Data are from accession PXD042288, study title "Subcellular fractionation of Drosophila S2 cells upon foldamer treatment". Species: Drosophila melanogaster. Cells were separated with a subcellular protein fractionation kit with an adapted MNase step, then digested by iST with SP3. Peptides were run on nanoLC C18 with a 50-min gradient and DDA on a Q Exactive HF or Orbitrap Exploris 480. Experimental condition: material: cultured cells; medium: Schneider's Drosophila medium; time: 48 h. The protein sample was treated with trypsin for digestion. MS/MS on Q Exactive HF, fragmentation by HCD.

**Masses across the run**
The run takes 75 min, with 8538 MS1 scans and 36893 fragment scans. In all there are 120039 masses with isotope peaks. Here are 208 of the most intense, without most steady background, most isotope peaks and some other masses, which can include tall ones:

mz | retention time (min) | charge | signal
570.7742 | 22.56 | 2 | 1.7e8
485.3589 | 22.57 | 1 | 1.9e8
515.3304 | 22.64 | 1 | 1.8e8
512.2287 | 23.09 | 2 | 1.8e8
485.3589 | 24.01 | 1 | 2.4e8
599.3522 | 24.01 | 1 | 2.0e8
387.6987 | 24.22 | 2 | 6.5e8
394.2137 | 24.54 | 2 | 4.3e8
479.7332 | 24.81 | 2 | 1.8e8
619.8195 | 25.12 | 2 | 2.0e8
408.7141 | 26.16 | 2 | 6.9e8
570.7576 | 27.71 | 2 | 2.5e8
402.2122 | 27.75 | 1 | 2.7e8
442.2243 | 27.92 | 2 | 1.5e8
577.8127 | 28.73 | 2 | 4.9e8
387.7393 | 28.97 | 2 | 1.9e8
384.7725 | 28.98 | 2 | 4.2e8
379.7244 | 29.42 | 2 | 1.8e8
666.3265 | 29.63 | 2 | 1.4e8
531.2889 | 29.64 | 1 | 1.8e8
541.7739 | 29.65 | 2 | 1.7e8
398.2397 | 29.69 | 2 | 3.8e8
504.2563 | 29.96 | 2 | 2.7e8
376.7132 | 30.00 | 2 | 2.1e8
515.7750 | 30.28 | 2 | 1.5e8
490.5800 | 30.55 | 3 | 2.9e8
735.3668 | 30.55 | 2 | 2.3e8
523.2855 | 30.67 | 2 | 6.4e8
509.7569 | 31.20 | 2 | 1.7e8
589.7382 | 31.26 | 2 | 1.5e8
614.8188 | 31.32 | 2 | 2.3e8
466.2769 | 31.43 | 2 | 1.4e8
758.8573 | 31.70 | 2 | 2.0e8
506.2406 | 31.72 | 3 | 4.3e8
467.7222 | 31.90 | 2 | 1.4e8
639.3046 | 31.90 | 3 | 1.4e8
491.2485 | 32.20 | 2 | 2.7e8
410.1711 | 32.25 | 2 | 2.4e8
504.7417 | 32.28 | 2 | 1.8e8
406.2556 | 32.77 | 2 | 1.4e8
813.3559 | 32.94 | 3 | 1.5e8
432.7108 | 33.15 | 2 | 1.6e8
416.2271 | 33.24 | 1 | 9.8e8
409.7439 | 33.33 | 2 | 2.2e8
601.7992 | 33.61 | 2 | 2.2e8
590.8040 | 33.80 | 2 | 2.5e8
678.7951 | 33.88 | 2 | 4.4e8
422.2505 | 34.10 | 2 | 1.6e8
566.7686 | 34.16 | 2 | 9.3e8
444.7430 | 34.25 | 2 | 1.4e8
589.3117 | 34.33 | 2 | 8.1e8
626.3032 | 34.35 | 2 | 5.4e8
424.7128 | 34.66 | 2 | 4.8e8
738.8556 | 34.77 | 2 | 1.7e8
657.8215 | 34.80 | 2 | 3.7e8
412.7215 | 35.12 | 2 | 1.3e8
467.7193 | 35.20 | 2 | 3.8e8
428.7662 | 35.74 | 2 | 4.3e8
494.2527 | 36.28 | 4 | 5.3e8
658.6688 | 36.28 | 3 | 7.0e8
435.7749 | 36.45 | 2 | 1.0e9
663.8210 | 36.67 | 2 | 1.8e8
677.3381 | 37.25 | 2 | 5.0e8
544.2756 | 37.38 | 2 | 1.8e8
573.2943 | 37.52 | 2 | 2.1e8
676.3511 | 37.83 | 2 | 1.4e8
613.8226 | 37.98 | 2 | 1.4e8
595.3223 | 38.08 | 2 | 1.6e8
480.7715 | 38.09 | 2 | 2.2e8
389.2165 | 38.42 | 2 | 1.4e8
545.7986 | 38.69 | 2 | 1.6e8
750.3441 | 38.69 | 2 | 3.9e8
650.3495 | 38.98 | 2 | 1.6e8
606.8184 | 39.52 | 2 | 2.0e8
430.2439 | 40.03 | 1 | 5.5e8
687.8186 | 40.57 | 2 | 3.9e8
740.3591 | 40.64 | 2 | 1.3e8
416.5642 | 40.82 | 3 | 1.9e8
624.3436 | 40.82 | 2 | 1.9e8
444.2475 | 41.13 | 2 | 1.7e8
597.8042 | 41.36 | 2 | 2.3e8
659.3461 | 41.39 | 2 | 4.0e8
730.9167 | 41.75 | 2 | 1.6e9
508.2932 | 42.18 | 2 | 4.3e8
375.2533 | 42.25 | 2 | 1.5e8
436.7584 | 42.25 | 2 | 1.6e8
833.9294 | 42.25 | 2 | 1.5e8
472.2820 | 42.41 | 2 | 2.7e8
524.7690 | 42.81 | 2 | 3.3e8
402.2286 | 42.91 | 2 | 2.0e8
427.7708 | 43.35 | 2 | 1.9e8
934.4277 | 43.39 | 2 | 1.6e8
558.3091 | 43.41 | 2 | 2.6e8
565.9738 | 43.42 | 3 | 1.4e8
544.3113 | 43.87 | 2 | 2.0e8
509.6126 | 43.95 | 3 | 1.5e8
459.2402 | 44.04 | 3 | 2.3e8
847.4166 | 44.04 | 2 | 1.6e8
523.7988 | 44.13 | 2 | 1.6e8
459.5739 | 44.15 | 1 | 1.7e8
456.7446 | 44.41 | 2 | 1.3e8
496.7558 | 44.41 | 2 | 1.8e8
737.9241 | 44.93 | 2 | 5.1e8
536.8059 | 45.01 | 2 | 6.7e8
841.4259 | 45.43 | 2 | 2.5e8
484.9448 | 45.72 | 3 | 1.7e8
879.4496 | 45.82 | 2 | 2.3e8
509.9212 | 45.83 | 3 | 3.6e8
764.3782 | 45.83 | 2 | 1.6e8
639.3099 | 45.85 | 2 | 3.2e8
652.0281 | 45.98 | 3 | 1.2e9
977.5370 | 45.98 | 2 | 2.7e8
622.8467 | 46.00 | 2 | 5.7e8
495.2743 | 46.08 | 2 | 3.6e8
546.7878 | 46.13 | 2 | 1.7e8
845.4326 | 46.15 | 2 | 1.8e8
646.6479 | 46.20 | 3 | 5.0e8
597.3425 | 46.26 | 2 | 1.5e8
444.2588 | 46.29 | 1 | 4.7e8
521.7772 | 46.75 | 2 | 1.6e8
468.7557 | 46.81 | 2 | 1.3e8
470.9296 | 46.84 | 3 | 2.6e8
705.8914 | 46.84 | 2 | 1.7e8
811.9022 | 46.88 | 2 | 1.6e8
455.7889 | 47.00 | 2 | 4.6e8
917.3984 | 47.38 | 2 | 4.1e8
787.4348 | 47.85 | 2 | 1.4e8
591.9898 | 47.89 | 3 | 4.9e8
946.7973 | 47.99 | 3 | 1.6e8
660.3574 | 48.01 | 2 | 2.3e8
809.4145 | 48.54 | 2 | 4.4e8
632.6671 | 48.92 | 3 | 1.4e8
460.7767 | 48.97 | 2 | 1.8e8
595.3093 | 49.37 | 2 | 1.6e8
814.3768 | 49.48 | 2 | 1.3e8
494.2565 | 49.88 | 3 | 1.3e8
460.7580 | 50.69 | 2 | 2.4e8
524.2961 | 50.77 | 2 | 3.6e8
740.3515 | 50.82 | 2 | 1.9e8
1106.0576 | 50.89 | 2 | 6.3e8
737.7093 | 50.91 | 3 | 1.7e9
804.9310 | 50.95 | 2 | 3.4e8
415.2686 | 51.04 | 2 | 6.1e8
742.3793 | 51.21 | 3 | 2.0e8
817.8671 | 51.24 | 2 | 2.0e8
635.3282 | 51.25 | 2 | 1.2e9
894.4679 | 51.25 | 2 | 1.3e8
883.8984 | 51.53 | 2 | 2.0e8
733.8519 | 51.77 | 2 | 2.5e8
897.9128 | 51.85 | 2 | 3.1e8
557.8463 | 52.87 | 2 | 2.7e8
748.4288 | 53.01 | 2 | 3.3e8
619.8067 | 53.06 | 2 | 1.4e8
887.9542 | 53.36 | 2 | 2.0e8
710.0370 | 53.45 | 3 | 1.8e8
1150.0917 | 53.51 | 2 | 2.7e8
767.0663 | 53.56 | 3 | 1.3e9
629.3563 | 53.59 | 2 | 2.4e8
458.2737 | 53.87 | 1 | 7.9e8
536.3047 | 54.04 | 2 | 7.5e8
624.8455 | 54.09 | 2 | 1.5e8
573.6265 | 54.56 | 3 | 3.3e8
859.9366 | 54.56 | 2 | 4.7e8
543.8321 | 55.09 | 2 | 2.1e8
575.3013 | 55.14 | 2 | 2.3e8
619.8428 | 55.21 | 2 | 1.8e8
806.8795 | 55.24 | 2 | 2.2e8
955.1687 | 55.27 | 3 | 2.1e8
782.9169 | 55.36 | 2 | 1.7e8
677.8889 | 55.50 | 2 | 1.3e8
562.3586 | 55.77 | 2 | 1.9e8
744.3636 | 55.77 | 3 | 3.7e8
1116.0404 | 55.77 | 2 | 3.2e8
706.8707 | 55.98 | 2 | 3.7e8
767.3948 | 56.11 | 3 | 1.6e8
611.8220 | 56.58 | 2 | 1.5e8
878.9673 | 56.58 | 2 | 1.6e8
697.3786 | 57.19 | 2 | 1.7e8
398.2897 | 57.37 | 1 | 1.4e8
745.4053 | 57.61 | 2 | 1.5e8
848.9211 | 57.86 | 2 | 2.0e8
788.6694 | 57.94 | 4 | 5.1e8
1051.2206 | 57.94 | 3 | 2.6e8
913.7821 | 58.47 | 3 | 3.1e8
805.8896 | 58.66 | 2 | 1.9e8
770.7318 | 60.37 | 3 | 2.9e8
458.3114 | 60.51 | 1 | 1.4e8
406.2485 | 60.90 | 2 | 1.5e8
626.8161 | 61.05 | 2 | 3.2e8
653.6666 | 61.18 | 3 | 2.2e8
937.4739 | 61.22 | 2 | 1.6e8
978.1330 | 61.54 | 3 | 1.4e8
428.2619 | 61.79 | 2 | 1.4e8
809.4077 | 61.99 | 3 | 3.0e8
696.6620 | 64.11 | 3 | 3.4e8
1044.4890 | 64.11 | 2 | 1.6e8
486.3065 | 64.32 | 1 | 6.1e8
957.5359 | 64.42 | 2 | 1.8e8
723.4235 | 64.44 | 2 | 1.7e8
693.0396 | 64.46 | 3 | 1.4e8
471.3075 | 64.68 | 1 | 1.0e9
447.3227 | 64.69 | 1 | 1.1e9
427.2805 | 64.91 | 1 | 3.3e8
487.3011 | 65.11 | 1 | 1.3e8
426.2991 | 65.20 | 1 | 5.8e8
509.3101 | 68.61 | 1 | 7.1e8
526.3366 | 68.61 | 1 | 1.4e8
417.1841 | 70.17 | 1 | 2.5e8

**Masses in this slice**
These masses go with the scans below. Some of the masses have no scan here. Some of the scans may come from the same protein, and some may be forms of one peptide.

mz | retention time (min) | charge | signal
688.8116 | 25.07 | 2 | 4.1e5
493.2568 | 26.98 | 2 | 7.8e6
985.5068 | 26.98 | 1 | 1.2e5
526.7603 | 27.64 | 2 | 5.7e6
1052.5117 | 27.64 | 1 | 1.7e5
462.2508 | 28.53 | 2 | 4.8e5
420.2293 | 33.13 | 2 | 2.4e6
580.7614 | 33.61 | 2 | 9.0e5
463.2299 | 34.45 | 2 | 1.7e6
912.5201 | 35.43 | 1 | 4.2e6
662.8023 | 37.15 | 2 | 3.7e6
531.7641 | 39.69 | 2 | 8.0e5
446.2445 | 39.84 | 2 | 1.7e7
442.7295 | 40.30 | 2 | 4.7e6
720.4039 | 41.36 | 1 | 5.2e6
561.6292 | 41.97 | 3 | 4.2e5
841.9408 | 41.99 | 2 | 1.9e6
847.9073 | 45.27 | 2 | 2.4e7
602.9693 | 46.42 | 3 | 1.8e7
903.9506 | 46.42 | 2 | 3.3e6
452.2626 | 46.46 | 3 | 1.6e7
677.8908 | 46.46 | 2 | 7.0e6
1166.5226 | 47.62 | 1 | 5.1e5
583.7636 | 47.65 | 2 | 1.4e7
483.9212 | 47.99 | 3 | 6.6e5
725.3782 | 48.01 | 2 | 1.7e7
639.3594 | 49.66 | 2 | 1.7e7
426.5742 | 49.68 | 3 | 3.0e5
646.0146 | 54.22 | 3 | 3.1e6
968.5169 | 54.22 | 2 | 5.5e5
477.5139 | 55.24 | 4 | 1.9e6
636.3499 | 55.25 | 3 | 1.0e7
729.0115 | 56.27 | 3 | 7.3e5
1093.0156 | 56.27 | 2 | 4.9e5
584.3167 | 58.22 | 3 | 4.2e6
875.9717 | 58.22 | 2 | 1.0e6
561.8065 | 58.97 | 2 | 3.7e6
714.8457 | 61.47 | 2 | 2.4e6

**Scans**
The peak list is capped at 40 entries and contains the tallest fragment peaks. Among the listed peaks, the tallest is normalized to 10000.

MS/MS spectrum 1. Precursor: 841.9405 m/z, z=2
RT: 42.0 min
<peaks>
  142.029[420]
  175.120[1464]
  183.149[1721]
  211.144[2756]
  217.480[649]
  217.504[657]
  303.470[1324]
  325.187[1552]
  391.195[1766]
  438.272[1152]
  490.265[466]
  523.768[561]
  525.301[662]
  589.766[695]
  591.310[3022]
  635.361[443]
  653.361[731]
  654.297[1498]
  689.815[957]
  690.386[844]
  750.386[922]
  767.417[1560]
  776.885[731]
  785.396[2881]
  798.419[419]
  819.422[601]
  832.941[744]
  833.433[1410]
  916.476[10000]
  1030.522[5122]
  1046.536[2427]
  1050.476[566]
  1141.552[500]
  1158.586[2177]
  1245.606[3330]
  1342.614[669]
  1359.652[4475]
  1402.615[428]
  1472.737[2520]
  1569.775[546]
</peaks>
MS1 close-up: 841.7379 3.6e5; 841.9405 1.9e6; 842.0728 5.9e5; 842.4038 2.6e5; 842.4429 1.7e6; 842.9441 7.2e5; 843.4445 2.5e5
Fragment matches:
175.12,y1
391.20,y3
490.27,y4
591.31,y5
690.39,y6
819.42,y7
916.48,y8
1030.52,y9
1158.59,y10
1245.61,y11
1359.65,y12
1472.74,y13
1569.78,y14
785.40,y14^2
211.14,b2
438.27,b4
525.30,b5
653.36,b6
767.42,b7
1141.55,y10-NH3
1342.61,y12-NH3
776.89,y14-NH3^2
635.36,b6-H2O
750.39,b7-NH3
183.15,a2
832.94,precursor-H2O^2
833.43,precursor-NH3^2
325.19,internal-PLN
Best match: LPLNSQNPEVTVTDR
Match confidence: 0.99
Runners-up: nothing close
Source protein: Protein argonaute-2 (AGO2, Q9VUQ5)

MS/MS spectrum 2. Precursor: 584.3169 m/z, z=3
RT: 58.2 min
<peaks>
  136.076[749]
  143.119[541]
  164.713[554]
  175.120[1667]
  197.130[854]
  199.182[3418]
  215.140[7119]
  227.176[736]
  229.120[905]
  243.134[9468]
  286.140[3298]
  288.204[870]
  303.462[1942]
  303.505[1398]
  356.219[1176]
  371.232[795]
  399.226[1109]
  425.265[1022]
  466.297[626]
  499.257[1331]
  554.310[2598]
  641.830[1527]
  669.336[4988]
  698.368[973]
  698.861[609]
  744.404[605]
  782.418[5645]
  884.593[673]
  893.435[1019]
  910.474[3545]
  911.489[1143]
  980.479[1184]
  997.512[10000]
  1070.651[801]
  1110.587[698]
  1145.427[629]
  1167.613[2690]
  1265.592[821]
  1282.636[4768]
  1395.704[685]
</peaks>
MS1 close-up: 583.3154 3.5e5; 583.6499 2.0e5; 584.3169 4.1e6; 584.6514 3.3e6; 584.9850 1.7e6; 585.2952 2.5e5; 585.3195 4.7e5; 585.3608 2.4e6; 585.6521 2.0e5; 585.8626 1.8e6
Fragment matches:
175.12,y1
288.20,y2
425.27,y3
554.31,y4
669.34,y5
782.42,y6
910.47,y7
997.51,y8
499.26,y8^2
1110.59,y9
1167.61,y10
1282.64,y11
641.83,y11^2
1395.70,y12
698.37,y12^2
243.13,b2
356.22,b3
893.44,y7-NH3
980.48,y8-NH3
215.14,a2
199.18,internal-II-CO
227.18,internal-II
229.12,internal-ID
286.14,internal-IDG
399.23,internal-IIDG
Best match: LEIIDGLSQLDEHIR
Match confidence: 0.99
Runners-up: nothing close
Source protein: glutamine--fructose-6-phosphate transaminase (isomerizing) (Gfat2, Q9VAW3)

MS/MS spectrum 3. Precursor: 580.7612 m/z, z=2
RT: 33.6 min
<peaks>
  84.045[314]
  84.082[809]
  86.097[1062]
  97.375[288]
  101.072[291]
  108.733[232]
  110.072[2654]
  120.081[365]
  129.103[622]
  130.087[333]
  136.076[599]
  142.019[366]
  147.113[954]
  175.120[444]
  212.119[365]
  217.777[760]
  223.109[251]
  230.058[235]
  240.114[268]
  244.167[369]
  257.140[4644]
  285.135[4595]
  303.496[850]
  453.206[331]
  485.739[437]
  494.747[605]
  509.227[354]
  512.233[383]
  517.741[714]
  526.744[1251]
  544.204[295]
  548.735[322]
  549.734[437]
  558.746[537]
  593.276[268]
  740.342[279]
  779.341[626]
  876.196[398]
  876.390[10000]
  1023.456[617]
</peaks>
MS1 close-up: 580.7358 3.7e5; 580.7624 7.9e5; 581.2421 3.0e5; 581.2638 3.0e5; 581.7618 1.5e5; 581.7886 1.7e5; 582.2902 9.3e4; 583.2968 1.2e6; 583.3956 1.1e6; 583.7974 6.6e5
Fragment matches:
175.12,y1
593.28,y5
779.34,y7
876.39,y8
1023.46,y9
512.23,y9^2
285.14,b2
257.14,a2
84.05,immonium E-H2O
110.07,immonium H
120.08,immonium F
Best match: HFPGEC[+58.0055]VASR
Match confidence: 0.90
Runners-up: nothing close
Source protein: glutamine--fructose-6-phosphate transaminase (isomerizing) (Gfat2, Q9VAW3)

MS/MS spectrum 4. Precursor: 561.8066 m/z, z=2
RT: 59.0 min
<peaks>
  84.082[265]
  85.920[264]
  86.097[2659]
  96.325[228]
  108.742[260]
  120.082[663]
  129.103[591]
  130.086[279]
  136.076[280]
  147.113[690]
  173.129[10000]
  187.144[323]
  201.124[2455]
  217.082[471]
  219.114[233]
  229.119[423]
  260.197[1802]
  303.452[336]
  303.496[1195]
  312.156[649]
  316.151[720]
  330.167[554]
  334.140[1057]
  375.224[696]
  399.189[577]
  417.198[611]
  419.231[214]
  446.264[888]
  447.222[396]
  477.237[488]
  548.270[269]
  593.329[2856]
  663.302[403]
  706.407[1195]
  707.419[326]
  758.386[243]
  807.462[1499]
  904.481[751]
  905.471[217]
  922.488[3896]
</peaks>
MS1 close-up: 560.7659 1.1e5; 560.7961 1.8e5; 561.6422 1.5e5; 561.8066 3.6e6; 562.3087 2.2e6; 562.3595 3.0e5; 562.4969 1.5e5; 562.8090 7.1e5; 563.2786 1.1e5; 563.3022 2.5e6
Fragment matches:
147.11,y1
260.20,y2
375.22,y3
446.26,y4
593.33,y5
706.41,y6
807.46,y7
922.49,y8
201.12,b2
316.15,b3
417.20,b4
129.10,y1-H2O
130.09,y1-NH3
904.48,y8-H2O
905.47,y8-NH3
399.19,b4-H2O
173.13,a2
217.08,internal-DT
219.11,internal-FA
229.12,internal-LD
312.16,internal-LDT-H2O
330.17,internal-LDT
334.14,internal-FAD
447.22,internal-IFAD
477.24,internal-DTIF
84.08,immonium K-NH3
86.10,immonium L/I
120.08,immonium F
Best match: SLDTIFADLK
Match confidence: 0.99
Runners-up: nothing close
Source protein: Protein argonaute-2 (AGO2, Q9VUQ5)

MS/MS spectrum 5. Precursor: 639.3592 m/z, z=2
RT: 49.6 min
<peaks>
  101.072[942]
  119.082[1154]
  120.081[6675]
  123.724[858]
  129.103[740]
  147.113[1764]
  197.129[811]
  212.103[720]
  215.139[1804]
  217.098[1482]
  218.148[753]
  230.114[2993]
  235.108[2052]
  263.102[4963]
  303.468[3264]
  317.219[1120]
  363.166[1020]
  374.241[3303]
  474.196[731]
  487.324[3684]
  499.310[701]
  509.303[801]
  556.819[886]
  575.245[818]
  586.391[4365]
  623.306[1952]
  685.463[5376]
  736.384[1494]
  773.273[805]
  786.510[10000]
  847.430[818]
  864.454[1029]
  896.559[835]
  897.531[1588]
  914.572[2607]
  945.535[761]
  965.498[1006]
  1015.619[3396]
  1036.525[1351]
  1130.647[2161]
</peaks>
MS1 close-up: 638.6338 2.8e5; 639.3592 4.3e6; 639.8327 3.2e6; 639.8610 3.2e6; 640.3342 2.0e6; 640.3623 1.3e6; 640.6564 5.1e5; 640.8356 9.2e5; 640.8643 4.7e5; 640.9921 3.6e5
Fragment matches:
147.11,y1
317.22,y3
374.24,y4
487.32,y5
586.39,y6
685.46,y7
786.51,y8
914.57,y9
1015.62,y10
1130.65,y11
263.10,b2
129.10,y1-H2O
896.56,y9-H2O
499.31,y10-H2O^2
556.82,y11-H2O^2
474.20,b4-H2O
575.25,b5-H2O
235.11,a2
212.10,internal-TQ-H2O
230.11,internal-TQ
101.07,immonium Q
120.08,immonium F
Best match: FDTQTVVLGGIK
Match confidence: 0.99
Runners-up: nothing close
Source protein: glutamine--fructose-6-phosphate transaminase (isomerizing) (Gfat2, Q9VAW3)

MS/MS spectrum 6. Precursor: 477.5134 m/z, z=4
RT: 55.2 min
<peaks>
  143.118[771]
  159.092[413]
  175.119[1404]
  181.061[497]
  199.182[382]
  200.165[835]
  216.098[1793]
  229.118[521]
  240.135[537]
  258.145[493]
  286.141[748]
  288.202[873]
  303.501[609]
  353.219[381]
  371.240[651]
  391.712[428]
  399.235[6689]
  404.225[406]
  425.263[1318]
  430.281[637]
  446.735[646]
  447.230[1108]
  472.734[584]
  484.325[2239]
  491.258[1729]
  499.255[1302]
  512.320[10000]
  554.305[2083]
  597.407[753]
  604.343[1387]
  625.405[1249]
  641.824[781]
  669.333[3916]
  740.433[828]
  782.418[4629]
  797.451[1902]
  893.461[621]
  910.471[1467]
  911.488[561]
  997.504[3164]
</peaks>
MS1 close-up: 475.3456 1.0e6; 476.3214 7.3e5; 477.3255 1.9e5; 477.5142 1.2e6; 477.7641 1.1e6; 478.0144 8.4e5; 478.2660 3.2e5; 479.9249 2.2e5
Against scan 2, the neutral mass is about 156.10 Da heavier. Recurring here: scan 2's y3, y4, y5, y6, y7, y8, y8^2 and y11^2. Moved by the same mass: that scan's b2 to 399.24 (b3 here), b3 to 512.32 (b4 here).
Fragment matches:
175.12,y1
288.20,y2
425.26,y3
554.31,y4
669.33,y5
782.42,y6
391.71,y6^2
910.47,y7
997.50,y8
499.26,y8^2
641.82,y11^2
399.24,b3
512.32,b4
625.41,b5
740.43,b6
797.45,b7
446.74,y7-H2O^2
447.23,y7-NH3^2
371.24,a3
484.33,a4
597.41,a5
216.10,internal-SQ
229.12,internal-ID
240.14,internal-GLS-H2O
258.15,internal-GLS
286.14,internal-IDG
Best match: RLEIIDGLSQLDEHIR
Match confidence: 0.99
Runners-up: nothing close
Source protein: glutamine--fructose-6-phosphate transaminase (isomerizing) (Gfat2, Q9VAW3)

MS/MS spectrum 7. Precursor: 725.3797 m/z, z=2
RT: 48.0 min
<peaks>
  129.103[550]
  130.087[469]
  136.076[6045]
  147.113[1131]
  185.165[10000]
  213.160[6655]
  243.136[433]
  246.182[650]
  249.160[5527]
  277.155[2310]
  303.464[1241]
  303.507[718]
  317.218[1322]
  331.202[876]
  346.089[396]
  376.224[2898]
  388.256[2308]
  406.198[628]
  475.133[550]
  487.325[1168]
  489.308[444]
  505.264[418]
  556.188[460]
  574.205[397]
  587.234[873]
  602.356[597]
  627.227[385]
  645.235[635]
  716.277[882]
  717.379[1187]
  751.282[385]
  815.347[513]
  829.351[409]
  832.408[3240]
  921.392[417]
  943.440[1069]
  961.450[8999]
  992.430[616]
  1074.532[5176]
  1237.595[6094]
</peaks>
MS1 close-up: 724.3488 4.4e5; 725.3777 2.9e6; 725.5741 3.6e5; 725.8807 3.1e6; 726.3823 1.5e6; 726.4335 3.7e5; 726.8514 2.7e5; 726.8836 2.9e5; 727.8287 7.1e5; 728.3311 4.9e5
Fragment matches:
147.11,y1
246.18,y2
317.22,y3
388.26,y4
487.33,y5
602.36,y6
717.38,y7
832.41,y8
961.45,y9
1074.53,y10
1237.60,y11
213.16,b2
376.22,b3
489.31,b4
129.10,y1-H2O
130.09,y1-NH3
943.44,y9-H2O
185.17,a2
243.14,internal-LE
249.16,internal-IY-CO
277.16,internal-IY
346.09,internal-DDD
406.20,internal-YLE
475.13,internal-EDDD
136.08,immonium Y
Best match: VIYLEDDDVAAVK
Match confidence: 0.99
Runners-up: nothing close
Source protein: glutamine--fructose-6-phosphate transaminase (isomerizing) (Gfat2, Q9VAW3)

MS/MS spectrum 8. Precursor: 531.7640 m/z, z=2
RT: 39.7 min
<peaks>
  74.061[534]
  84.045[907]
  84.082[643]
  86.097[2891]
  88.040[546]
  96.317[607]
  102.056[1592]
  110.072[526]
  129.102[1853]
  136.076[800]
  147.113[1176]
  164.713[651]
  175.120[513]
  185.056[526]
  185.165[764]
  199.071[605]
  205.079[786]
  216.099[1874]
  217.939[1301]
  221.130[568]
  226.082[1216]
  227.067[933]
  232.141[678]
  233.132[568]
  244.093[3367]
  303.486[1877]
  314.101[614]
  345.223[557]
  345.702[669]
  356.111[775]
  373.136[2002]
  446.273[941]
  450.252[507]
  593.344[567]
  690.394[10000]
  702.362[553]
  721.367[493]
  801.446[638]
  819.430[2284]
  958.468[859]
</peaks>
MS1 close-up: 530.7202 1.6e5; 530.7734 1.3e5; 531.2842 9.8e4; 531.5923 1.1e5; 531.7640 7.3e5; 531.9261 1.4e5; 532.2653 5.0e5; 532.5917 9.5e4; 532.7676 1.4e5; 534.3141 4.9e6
Fragment matches: none made
Best match: no confident match

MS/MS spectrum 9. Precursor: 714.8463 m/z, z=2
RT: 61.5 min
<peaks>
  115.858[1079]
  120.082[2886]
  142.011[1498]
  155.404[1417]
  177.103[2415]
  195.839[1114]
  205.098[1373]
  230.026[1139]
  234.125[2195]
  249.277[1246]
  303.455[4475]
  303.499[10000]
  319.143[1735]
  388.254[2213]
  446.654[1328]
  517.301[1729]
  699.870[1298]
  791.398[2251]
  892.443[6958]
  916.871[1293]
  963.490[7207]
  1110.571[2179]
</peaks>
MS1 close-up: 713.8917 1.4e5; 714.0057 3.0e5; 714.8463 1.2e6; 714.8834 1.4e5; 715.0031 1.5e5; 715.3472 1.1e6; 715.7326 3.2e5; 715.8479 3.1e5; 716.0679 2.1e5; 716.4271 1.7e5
Fragment matches:
388.25,y4
517.30,y5
791.40,y7
892.44,y8
963.49,y9
1110.57,y10
205.10,b2
319.14,b3
177.10,a2
120.08,immonium F
Best match: GFNFATC[+58.0055]LEGALK
Match confidence: 0.90
Runners-up: nothing close
Source protein: glutamine--fructose-6-phosphate transaminase (isomerizing) (Gfat2, Q9VAW3)

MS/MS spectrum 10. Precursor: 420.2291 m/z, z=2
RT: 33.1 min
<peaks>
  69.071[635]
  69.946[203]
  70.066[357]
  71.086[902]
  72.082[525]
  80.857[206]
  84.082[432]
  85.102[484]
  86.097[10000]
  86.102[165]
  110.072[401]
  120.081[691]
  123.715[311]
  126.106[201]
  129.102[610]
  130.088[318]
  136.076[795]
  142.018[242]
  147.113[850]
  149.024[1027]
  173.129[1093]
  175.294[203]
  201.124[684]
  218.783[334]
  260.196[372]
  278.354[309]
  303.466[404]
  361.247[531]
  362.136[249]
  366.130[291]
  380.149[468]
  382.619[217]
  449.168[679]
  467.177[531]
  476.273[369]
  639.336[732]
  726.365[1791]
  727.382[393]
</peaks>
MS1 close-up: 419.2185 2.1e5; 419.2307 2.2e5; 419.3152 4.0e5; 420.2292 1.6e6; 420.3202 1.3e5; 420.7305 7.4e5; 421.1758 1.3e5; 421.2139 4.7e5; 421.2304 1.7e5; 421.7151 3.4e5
Fragment matches:
147.11,y1
260.20,y2
361.25,y3
476.27,y4
639.34,y5
726.37,y6
201.12,b2
129.10,y1-H2O
130.09,y1-NH3
173.13,a2
362.14,internal-YDT-H2O
366.13,internal-SYD
380.15,internal-YDT
467.18,internal-SYDT
84.08,immonium K-NH3
86.10,immonium L/I
136.08,immonium Y
Best match: ISYDTIK
Match confidence: 0.99
Runners-up: nothing close
Source protein: Protein argonaute-2 (AGO2, Q9VUQ5)

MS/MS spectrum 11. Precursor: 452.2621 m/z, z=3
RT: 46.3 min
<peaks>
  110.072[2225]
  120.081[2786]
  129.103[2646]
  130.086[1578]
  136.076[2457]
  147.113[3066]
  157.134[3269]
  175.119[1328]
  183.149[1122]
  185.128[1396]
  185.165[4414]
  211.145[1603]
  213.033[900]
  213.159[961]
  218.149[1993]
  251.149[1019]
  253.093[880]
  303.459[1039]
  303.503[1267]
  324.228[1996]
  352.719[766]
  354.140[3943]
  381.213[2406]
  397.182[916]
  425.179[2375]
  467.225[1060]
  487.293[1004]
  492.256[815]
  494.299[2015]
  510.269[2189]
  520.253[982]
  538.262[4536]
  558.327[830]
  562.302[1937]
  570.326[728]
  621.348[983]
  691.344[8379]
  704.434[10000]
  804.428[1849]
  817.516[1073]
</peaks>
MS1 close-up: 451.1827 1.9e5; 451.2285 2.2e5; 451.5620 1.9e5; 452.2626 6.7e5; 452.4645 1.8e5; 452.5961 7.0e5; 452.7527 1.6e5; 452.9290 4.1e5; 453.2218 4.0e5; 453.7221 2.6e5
Fragment matches:
147.11,y1
218.15,y2
381.21,y3
494.30,y4
704.43,y6
352.72,y6^2
817.52,y7
621.35,y11^2
185.13,b2
538.26,b5
129.10,y1-H2O
130.09,y1-NH3
520.25,b5-H2O
157.13,a2
510.27,a5
183.15,internal-IP-CO
211.15,internal-IP
251.15,internal-HI
253.09,internal-DH
324.23,internal-IPI
354.14,internal-TDH
425.18,internal-ATDH
467.23,internal-TDHI
487.29,internal-PILY
558.33,internal-PILYA
110.07,immonium H
136.08,immonium Y
Best match: LATDHIPILYAK
Match confidence: 0.99
Runners-up: nothing close
Source protein: glutamine--fructose-6-phosphate transaminase (isomerizing) (Gfat2, Q9VAW3)

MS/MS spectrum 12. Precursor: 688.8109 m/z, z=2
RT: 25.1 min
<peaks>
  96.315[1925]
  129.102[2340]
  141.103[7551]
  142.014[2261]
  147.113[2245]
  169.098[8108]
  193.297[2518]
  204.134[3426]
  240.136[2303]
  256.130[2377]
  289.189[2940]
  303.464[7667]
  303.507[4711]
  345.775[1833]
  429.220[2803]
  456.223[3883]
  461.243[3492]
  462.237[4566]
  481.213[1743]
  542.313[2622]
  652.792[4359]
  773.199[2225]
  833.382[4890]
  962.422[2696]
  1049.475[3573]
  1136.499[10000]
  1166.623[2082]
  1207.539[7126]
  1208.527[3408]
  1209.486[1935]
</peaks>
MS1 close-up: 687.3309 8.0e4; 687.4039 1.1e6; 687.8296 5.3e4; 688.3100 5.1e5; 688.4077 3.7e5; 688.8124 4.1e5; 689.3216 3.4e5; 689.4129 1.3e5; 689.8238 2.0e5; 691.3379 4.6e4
Fragment matches:
147.11,y1
204.13,y2
456.22,y4
833.38,y7
962.42,y8
1136.50,y10
1207.54,y11
652.79,y12^2
169.10,b2
240.14,b3
129.10,y1-H2O
141.10,a2
256.13,internal-PAS
Best match: APASSETFEHDGK as its M+1 isotope
Match confidence: 0.99
Runners-up: nothing close
Source protein: Protein argonaute-2 (AGO2, Q9VUQ5)

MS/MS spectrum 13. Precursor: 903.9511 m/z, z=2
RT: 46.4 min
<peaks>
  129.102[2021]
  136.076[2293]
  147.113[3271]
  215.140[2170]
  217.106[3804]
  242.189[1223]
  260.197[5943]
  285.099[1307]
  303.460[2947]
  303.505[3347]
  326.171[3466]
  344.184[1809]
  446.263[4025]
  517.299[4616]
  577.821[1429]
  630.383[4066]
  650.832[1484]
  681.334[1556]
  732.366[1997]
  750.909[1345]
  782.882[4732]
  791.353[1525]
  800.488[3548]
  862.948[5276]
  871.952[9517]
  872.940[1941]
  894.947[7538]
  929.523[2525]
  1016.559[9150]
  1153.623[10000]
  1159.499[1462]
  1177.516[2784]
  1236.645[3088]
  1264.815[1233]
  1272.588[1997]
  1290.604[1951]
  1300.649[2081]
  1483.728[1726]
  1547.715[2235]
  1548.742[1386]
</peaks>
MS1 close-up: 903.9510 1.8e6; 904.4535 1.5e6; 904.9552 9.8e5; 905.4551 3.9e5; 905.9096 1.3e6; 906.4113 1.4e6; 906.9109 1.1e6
Fragment matches:
147.11,y1
260.20,y2
446.26,y4
517.30,y5
630.38,y6
800.49,y8
929.52,y9
1016.56,y10
1153.62,y11
1300.65,y12
650.83,y12^2
732.37,y13^2
782.88,y14^2
344.18,b3
791.35,b6
1177.52,b10
1290.60,b11
681.33,b12^2
1547.72,b14
129.10,y1-H2O
242.19,y2-H2O
326.17,b3-H2O
1159.50,b10-H2O
1272.59,b11-H2O
215.14,a2
871.95,precursor-CH4SO^2
894.95,precursor-H2O^2
136.08,immonium Y
Best match: ELTYM[Oxidation]HSEGILAGELK
Match confidence: 0.99
Runners-up: nothing close
Source protein: glutamine--fructose-6-phosphate transaminase (isomerizing) (Gfat2, Q9VAW3)

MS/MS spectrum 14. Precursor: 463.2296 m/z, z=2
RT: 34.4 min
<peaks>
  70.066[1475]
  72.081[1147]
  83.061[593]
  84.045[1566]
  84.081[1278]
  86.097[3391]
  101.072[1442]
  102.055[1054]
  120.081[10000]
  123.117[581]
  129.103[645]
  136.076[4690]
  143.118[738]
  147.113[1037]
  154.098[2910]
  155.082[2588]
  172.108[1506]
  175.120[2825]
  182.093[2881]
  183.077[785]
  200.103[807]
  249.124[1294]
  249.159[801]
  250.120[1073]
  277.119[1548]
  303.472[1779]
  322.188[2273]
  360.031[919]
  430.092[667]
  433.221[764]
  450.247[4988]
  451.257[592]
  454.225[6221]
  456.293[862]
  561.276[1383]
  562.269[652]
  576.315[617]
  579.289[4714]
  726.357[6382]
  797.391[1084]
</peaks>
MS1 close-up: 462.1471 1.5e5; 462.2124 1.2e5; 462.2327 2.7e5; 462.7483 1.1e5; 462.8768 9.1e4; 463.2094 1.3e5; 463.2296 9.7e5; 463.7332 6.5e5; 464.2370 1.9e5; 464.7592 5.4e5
Fragment matches:
175.12,y1
322.19,y2
450.25,y3
579.29,y4
726.36,y5
797.39,y6
200.10,b2
433.22,y3-NH3
561.28,y4-H2O
182.09,b2-H2O
183.08,b2-NH3
101.07,a1
172.11,a2
454.23,precursor-H2O^2
249.12,internal-FE-CO
277.12,internal-FE
84.05,immonium E-H2O
102.06,immonium E
120.08,immonium F
Best match: QAFEQFR
Match confidence: 0.99
Runners-up: nothing close
Source protein: Protein argonaute-2 (AGO2, Q9VUQ5)

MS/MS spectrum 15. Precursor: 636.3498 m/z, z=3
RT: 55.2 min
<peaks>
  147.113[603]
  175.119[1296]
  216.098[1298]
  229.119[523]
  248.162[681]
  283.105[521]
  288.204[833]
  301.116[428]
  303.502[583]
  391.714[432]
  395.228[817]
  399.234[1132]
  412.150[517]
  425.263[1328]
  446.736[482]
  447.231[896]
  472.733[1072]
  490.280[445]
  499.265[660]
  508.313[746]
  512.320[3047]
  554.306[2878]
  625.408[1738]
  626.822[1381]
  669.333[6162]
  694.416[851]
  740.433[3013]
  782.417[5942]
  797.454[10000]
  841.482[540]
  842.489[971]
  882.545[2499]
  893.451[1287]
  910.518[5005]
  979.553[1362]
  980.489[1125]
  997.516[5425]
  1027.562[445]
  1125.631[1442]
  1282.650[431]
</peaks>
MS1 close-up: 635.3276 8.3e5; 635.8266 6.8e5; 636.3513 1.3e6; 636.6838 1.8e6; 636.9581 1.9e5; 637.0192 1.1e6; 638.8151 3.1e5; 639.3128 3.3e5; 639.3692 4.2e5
Same neutral mass as scan 6, in a different charge state and at about the same time. The peaks in common include scan 6's y1, y2, y3, y4, y5, y6, y6^2 and y8.
Fragment matches:
175.12,y1
288.20,y2
425.26,y3
554.31,y4
669.33,y5
782.42,y6
391.71,y6^2
997.52,y8
1282.65,y11
399.23,b3
512.32,b4
625.41,b5
740.43,b6
797.45,b7
1125.63,b10
893.45,y7-NH3
446.74,y7-H2O^2
447.23,y7-NH3^2
980.49,y8-NH3
979.55,b9-H2O
490.28,b9-H2O^2
216.10,internal-SQ
229.12,internal-ID
Best match: RLEIIDGLSQLDEHIR
Match confidence: 0.99
Runners-up: nothing close
Source protein: glutamine--fructose-6-phosphate transaminase (isomerizing) (Gfat2, Q9VAW3)
Apparently also in the isolation window: QDGQFSVLFTK (2+, m/z 635.33): y1 147.11, y2 248.16, b3 301.12, y3 395.23, y4 508.31, y6 694.42, y7 841.48

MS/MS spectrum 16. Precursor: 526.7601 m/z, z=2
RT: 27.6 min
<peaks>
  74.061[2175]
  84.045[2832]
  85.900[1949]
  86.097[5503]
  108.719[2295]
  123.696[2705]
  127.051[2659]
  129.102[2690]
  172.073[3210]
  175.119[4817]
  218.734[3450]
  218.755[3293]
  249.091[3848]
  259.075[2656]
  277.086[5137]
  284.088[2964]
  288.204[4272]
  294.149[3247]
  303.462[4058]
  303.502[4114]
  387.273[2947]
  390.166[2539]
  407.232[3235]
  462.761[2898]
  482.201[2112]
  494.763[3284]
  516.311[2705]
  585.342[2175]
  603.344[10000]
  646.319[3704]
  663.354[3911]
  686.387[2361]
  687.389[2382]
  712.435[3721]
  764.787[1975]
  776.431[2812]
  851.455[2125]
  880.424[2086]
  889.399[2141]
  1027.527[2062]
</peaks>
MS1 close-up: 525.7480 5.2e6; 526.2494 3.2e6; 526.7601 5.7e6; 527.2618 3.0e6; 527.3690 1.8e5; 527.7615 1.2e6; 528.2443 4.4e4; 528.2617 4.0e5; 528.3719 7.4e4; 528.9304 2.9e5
Fragment matches:
294.15,y2
407.23,y3
663.35,y5
776.43,y6
277.09,b2
390.17,b3
129.10,y1-H2O
646.32,y5-NH3
712.44,y6-CH4SO
259.08,b2-H2O
249.09,a2
494.76,precursor-CH4SO^2
84.05,immonium E-H2O
86.10,immonium L/I
Best match: M[Oxidation]EIQQIM[Oxidation]K
Match confidence: 0.99
Runners-up: nothing close
Source protein: glutamine--fructose-6-phosphate transaminase (isomerizing) (Gfat2, Q9VAW3)

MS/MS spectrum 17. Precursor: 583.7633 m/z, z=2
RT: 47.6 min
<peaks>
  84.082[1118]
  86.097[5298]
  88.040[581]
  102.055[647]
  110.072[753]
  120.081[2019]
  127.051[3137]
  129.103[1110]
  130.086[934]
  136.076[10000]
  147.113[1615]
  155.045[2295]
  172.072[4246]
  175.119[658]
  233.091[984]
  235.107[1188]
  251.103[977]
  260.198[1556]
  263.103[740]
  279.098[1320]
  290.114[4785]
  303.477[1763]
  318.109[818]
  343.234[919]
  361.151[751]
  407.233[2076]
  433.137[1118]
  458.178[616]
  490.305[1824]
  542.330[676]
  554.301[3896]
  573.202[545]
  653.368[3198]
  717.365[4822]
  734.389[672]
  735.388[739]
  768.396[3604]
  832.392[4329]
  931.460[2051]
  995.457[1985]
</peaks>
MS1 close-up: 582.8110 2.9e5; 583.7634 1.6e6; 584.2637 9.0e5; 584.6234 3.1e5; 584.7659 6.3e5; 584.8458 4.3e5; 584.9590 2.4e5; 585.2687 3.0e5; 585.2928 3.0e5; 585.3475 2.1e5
Fragment matches:
147.11,y1
260.20,y2
407.23,y3
554.30,y4
717.37,y5
832.39,y6
995.46,y7
172.07,b2
129.10,y1-H2O
130.09,y1-NH3
343.23,y3-CH4SO
490.31,y4-CH4SO
653.37,y5-CH4SO
768.40,y6-CH4SO
931.46,y7-CH4SO
155.05,b2-NH3
318.11,b3-NH3
433.14,b4-NH3
251.10,internal-YD-CO
279.10,internal-YD
458.18,internal-YFM[Oxidation]
573.20,internal-DYFM[Oxidation]
84.08,immonium K-NH3
86.10,immonium L/I
88.04,immonium D
120.08,immonium F
136.08,immonium Y
Best match: GNYDYFM[Oxidation]LK
Match confidence: 0.99
Runners-up: nothing close
Source protein: glutamine--fructose-6-phosphate transaminase (isomerizing) (Gfat2, Q9VAW3)

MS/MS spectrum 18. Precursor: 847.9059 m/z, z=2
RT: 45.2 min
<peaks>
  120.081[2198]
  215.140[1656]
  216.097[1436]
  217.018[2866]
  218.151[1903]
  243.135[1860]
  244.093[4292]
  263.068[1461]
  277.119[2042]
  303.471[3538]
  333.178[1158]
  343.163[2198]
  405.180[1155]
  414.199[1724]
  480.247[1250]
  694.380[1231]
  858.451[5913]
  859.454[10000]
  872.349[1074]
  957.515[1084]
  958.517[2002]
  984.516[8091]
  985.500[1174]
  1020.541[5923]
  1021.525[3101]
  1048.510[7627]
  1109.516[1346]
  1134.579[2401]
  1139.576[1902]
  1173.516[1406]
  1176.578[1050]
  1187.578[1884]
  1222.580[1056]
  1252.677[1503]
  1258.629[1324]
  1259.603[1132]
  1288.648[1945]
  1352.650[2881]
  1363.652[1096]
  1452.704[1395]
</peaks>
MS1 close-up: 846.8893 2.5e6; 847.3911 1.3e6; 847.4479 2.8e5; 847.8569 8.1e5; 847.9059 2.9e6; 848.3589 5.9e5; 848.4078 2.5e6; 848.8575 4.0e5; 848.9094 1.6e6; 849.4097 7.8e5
Fragment matches: none made
Best match: unidentified

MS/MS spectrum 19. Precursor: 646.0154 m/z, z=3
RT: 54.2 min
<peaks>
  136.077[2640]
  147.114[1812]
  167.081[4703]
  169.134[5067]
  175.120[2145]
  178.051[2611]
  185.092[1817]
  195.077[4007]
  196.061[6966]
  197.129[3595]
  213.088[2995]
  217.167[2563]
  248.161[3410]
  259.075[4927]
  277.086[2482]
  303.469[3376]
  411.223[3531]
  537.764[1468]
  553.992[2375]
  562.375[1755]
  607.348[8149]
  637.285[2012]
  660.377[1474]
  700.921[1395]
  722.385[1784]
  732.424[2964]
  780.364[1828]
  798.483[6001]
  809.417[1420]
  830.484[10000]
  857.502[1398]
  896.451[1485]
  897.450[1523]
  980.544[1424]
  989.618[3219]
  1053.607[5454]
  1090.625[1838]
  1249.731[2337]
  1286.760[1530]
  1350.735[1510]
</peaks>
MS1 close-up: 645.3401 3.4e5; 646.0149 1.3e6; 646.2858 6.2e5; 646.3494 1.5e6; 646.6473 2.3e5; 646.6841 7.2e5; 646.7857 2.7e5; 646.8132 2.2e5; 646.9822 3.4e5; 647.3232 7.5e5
Fragment matches:
147.11,y1
248.16,y2
411.22,y3
607.35,y5
722.39,y6
1090.63,y9
1350.74,y11
732.42,y12^2
830.48,y14^2
553.99,y14^3
277.09,b2
1286.76,y11-CH4SO
798.48,y14-CH4SO^2
213.09,b2-CH4SO
259.08,b2-H2O
136.08,immonium Y
Best match: EM[Oxidation]PVLM[Oxidation]IVLRDPVYTK
Match confidence: 0.99
Runners-up: nothing close
Source protein: glutamine--fructose-6-phosphate transaminase (isomerizing) (Gfat2, Q9VAW3)

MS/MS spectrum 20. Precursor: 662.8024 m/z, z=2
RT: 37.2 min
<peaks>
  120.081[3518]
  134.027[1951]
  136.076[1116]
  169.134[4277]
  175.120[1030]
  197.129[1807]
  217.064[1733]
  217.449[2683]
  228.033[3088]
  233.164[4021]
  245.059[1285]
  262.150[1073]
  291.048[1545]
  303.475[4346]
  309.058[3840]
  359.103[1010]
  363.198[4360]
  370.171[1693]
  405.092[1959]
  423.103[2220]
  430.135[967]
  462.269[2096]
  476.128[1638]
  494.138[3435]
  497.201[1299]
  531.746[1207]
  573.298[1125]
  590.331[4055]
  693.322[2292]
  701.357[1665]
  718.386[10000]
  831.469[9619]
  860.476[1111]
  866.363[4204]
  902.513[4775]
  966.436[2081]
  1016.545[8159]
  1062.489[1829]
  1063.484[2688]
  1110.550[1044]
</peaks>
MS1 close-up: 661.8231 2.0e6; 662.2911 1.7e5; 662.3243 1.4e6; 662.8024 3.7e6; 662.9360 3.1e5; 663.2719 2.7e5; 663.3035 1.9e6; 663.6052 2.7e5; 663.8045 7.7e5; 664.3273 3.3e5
Fragment matches:
175.12,y1
262.15,y2
363.20,y3
462.27,y4
590.33,y5
718.39,y6
831.47,y7
902.51,y8
1016.55,y9
309.06,b2
423.10,b3
494.14,b4
573.30,y5-NH3
701.36,y6-NH3
245.06,b2-CH4SO
291.05,b2-H2O
359.10,b3-CH4SO
405.09,b3-H2O
476.13,b4-H2O
134.03,a1
Best match: C[+58.0055]M[+15.9949]NALQQVTSR
Match confidence: 0.90
Runners-up: nothing close
Source protein: glutamine--fructose-6-phosphate transaminase (isomerizing) (Gfat2, Q9VAW3)

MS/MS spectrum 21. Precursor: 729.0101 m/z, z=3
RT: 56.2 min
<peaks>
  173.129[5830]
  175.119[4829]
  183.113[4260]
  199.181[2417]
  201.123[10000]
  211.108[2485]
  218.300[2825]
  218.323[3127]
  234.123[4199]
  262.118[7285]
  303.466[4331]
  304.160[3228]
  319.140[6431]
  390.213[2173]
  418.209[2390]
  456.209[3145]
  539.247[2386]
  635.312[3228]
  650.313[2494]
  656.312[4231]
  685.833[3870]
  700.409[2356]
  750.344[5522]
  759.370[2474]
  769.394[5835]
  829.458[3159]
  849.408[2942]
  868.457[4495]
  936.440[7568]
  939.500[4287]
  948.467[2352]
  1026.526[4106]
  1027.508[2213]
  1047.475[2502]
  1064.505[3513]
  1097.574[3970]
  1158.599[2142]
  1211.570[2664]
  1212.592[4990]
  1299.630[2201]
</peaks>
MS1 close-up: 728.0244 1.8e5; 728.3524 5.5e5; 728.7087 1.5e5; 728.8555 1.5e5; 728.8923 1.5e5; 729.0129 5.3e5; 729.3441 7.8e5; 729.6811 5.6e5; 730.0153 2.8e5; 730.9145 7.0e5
Fragment matches:
175.12,y1
390.21,y3
656.31,y5
769.39,y6
868.46,y7
939.50,y8
1026.53,y9
1097.57,y10
1212.59,y11
1299.63,y12
650.31,y12^2
685.83,y13^2
759.37,y14^2
211.11,b2-H2O
201.12,a2
539.25,internal-VEYF
Best match: EVEYFFASDASAVIEHTNR
Match confidence: 0.99
Runners-up: nothing close
Source protein: glutamine--fructose-6-phosphate transaminase (isomerizing) (Gfat2, Q9VAW3)

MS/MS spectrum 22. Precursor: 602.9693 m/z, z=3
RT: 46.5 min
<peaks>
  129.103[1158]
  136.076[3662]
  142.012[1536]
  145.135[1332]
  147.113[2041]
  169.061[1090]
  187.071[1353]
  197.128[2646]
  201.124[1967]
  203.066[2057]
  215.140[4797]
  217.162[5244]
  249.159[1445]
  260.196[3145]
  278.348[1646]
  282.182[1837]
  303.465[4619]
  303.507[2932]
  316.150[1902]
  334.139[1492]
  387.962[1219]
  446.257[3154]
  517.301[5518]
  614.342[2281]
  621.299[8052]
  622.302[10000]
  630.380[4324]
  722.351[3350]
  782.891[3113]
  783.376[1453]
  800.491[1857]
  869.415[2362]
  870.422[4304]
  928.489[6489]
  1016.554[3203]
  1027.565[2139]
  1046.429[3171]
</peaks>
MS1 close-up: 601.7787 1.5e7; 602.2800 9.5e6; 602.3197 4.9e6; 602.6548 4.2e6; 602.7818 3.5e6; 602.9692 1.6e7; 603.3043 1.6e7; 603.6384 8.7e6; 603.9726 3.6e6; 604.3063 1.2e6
The same neutral mass as scan 13, in a different charge state and at about the same time. The peaks in common include scan 13's y1, y2, y4, y5, y6, y8, y10 and y14^2.
Fragment matches:
147.11,y1
260.20,y2
446.26,y4
517.30,y5
630.38,y6
800.49,y8
1016.55,y10
782.89,y14^2
129.10,y1-H2O
1046.43,b9-H2O
215.14,a2
136.08,immonium Y
Best match: ELTYM[Oxidation]HSEGILAGELK
Match confidence: 0.99
Runners-up: nothing close
Source protein: glutamine--fructose-6-phosphate transaminase (isomerizing) (Gfat2, Q9VAW3)
Apparently also in the isolation window: EGFFTPEYGR (2+, m/z 601.78): b2 187.07, b3 334.14, y5 621.30, y6 722.35, y7 869.42

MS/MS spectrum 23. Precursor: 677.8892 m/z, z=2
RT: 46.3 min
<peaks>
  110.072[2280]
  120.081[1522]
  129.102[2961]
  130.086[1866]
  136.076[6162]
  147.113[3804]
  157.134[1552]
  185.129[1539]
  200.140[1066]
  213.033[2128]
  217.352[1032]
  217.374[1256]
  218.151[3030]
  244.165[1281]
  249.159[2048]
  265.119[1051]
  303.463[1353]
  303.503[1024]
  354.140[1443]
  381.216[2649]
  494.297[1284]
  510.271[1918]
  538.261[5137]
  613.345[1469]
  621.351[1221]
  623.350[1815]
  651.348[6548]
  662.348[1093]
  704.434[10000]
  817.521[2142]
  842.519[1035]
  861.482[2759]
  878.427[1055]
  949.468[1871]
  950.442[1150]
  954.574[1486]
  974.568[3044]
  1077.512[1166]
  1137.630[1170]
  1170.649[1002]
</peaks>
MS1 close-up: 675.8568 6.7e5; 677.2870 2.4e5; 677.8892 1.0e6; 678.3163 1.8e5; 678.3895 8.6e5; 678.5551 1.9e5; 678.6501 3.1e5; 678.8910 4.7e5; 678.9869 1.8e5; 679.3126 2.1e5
The same neutral mass as scan 11, in a different charge state and at about the same time. Shared peaks include that scan's b5, y1, y2, y3, y4, y6, y7 and y11^2.
Fragment matches:
147.11,y1
218.15,y2
381.22,y3
494.30,y4
704.43,y6
817.52,y7
954.57,y8
1170.65,y10
621.35,y11^2
185.13,b2
538.26,b5
651.35,b6
861.48,b8
974.57,b9
1137.63,b10
129.10,y1-H2O
130.09,y1-NH3
200.14,y2-H2O
157.13,a2
623.35,a6
354.14,internal-TDH
110.07,immonium H
136.08,immonium Y
Best match: LATDHIPILYAK
Match confidence: 0.99
Runners-up: nothing close
Source protein: glutamine--fructose-6-phosphate transaminase (isomerizing) (Gfat2, Q9VAW3)

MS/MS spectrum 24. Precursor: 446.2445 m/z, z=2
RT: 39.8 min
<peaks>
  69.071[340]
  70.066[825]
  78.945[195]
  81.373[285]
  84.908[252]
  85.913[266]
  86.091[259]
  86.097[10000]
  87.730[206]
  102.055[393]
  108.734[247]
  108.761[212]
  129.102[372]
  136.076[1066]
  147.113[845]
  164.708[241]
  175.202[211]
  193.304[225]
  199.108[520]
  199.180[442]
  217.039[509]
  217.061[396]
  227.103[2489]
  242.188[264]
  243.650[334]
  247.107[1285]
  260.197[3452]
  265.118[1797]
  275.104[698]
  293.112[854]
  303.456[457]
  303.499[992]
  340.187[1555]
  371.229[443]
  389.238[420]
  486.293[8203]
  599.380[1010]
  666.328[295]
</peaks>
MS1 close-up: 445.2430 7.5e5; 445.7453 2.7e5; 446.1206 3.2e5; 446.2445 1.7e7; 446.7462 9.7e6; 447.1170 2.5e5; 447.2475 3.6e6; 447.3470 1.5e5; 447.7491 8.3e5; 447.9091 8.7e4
Fragment matches:
147.11,y1
260.20,y2
389.24,y3
486.29,y4
243.65,y4^2
599.38,y5
293.11,b2
129.10,y1-H2O
242.19,y2-H2O
371.23,y3-H2O
275.10,b2-H2O
102.06,a1
265.12,a2
199.11,internal-PE-CO
227.10,internal-PE
340.19,internal-IPE
70.07,immonium P
86.10,immonium L/I
136.08,immonium Y
Best match: EYIPEIK
Match confidence: 0.99
Runners-up: nothing close
Source protein: glutamine--fructose-6-phosphate transaminase (isomerizing) (Gfat2, Q9VAW3)

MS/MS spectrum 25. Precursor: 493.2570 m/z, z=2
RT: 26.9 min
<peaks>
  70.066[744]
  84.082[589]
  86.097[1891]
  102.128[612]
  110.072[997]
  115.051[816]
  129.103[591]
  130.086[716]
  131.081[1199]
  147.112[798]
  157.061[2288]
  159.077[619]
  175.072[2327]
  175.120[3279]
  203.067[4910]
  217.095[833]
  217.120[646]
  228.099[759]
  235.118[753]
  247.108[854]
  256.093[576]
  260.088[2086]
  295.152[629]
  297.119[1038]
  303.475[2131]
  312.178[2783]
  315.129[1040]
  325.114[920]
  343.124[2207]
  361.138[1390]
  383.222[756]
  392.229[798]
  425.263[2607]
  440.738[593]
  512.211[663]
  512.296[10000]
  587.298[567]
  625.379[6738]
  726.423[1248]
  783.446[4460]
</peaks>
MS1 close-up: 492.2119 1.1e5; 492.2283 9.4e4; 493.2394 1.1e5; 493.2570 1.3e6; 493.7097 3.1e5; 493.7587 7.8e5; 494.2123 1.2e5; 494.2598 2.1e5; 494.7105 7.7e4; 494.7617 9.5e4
Fragment matches:
175.12,y1
312.18,y2
425.26,y3
512.30,y4
625.38,y5
726.42,y6
783.45,y7
392.23,y7^2
203.07,b2
260.09,b3
361.14,b4
295.15,y2-NH3
383.22,y7-H2O^2
440.74,y8-H2O^2
343.12,b4-H2O
175.07,a2
131.08,internal-GT-CO
159.08,internal-GT
86.10,immonium L/I
110.07,immonium H
Best match: SDGTLSIHR
Match confidence: 0.99
Runners-up: nothing close
Source protein: glutamine--fructose-6-phosphate transaminase (isomerizing) (Gfat2, Q9VAW3)

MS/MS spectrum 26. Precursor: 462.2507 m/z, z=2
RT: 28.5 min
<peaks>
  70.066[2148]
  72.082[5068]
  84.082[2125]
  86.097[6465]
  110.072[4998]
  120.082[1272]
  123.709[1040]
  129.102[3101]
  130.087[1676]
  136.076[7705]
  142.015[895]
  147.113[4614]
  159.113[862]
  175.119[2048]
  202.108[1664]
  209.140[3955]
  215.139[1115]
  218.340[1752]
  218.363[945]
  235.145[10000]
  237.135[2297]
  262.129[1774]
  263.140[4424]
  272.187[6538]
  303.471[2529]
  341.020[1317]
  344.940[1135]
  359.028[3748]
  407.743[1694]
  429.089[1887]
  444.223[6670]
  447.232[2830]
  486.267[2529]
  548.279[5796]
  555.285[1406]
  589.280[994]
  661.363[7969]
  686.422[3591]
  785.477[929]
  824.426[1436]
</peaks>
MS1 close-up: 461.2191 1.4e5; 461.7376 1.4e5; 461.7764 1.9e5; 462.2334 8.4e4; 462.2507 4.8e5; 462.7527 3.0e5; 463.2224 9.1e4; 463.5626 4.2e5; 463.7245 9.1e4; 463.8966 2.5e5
Fragment matches:
175.12,y1
447.23,y4
548.28,y5
661.36,y6
824.43,y7
263.14,b2
235.15,a2
215.14,internal-LT
72.08,immonium V
86.10,immonium L/I
136.08,immonium Y
Best match: VYLTGTNR
Match confidence: 0.99
Runners-up: nothing close
Source protein: Protein argonaute-2 (AGO2, Q9VUQ5)

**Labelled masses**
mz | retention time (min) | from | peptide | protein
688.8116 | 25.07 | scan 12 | APASSETFEHDGK as its M+1 isotope | AGO2
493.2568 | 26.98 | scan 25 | SDGTLSIHR | Gfat2
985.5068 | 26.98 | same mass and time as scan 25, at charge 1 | SDGTLSIHR | Gfat2
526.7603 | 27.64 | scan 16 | M[Oxidation]EIQQIM[Oxidation]K | Gfat2
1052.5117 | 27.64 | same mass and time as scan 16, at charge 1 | M[Oxidation]EIQQIM[Oxidation]K | Gfat2
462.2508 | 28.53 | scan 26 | VYLTGTNR | AGO2
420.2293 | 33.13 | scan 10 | ISYDTIK | AGO2
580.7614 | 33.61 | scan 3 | HFPGEC[+58.0055]VASR | Gfat2
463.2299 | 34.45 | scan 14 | QAFEQFR | AGO2
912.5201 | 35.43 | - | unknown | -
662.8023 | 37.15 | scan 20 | C[+58.0055]M[+15.9949]NALQQVTSR | Gfat2
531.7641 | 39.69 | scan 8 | unknown | -
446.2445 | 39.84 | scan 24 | EYIPEIK | Gfat2
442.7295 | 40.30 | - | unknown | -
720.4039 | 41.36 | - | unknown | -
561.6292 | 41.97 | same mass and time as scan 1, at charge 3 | LPLNSQNPEVTVTDR | AGO2
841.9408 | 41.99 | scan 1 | LPLNSQNPEVTVTDR | AGO2
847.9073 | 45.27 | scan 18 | unknown | -
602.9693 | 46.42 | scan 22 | ELTYM[Oxidation]HSEGILAGELK | Gfat2
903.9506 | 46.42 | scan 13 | ELTYM[Oxidation]HSEGILAGELK | Gfat2
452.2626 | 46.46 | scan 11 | LATDHIPILYAK | Gfat2
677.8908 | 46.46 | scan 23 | LATDHIPILYAK | Gfat2
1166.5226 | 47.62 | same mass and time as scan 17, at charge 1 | GNYDYFM[Oxidation]LK | Gfat2
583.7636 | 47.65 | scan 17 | GNYDYFM[Oxidation]LK | Gfat2
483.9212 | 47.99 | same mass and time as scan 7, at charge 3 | VIYLEDDDVAAVK | Gfat2
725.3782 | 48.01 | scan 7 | VIYLEDDDVAAVK | Gfat2
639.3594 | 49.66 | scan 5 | FDTQTVVLGGIK | Gfat2
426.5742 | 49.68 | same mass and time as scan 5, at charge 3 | FDTQTVVLGGIK | Gfat2
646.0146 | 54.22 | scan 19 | EM[Oxidation]PVLM[Oxidation]IVLRDPVYTK | Gfat2
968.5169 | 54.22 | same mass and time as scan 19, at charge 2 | EM[Oxidation]PVLM[Oxidation]IVLRDPVYTK | Gfat2
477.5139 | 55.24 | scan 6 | RLEIIDGLSQLDEHIR | Gfat2
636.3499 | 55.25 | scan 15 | RLEIIDGLSQLDEHIR | Gfat2
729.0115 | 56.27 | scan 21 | EVEYFFASDASAVIEHTNR | Gfat2
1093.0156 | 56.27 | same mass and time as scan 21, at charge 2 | EVEYFFASDASAVIEHTNR | Gfat2
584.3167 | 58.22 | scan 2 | LEIIDGLSQLDEHIR | Gfat2
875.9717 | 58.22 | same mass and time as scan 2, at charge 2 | LEIIDGLSQLDEHIR | Gfat2
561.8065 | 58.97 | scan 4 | SLDTIFADLK | AGO2
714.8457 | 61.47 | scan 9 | GFNFATC[+58.0055]LEGALK | Gfat2

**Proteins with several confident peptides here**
- Scans 1, 4, 10, 12, 14 and 26: 6 peptides of Protein argonaute-2 (AGO2, Q9VUQ5). These scans cover residues 450-456, 479-493, 662-674, 870-879, 895-901 and 1181-1188 of its 1214 residues.
- Scans 2, 3, 5, 6, 7, 9, 11, 13, 15, 16, 17, 19, 20, 21, 22, 23, 24 and 25: 15 peptides of glutamine--fructose-6-phosphate transaminase (isomerizing) (Gfat2, Q9VAW3). These scans cover residues 188-197, 212-223, 255-295, 313-329, 348-366, 505-520, 548-560, 563-578 and 588-614 of its 683 residues.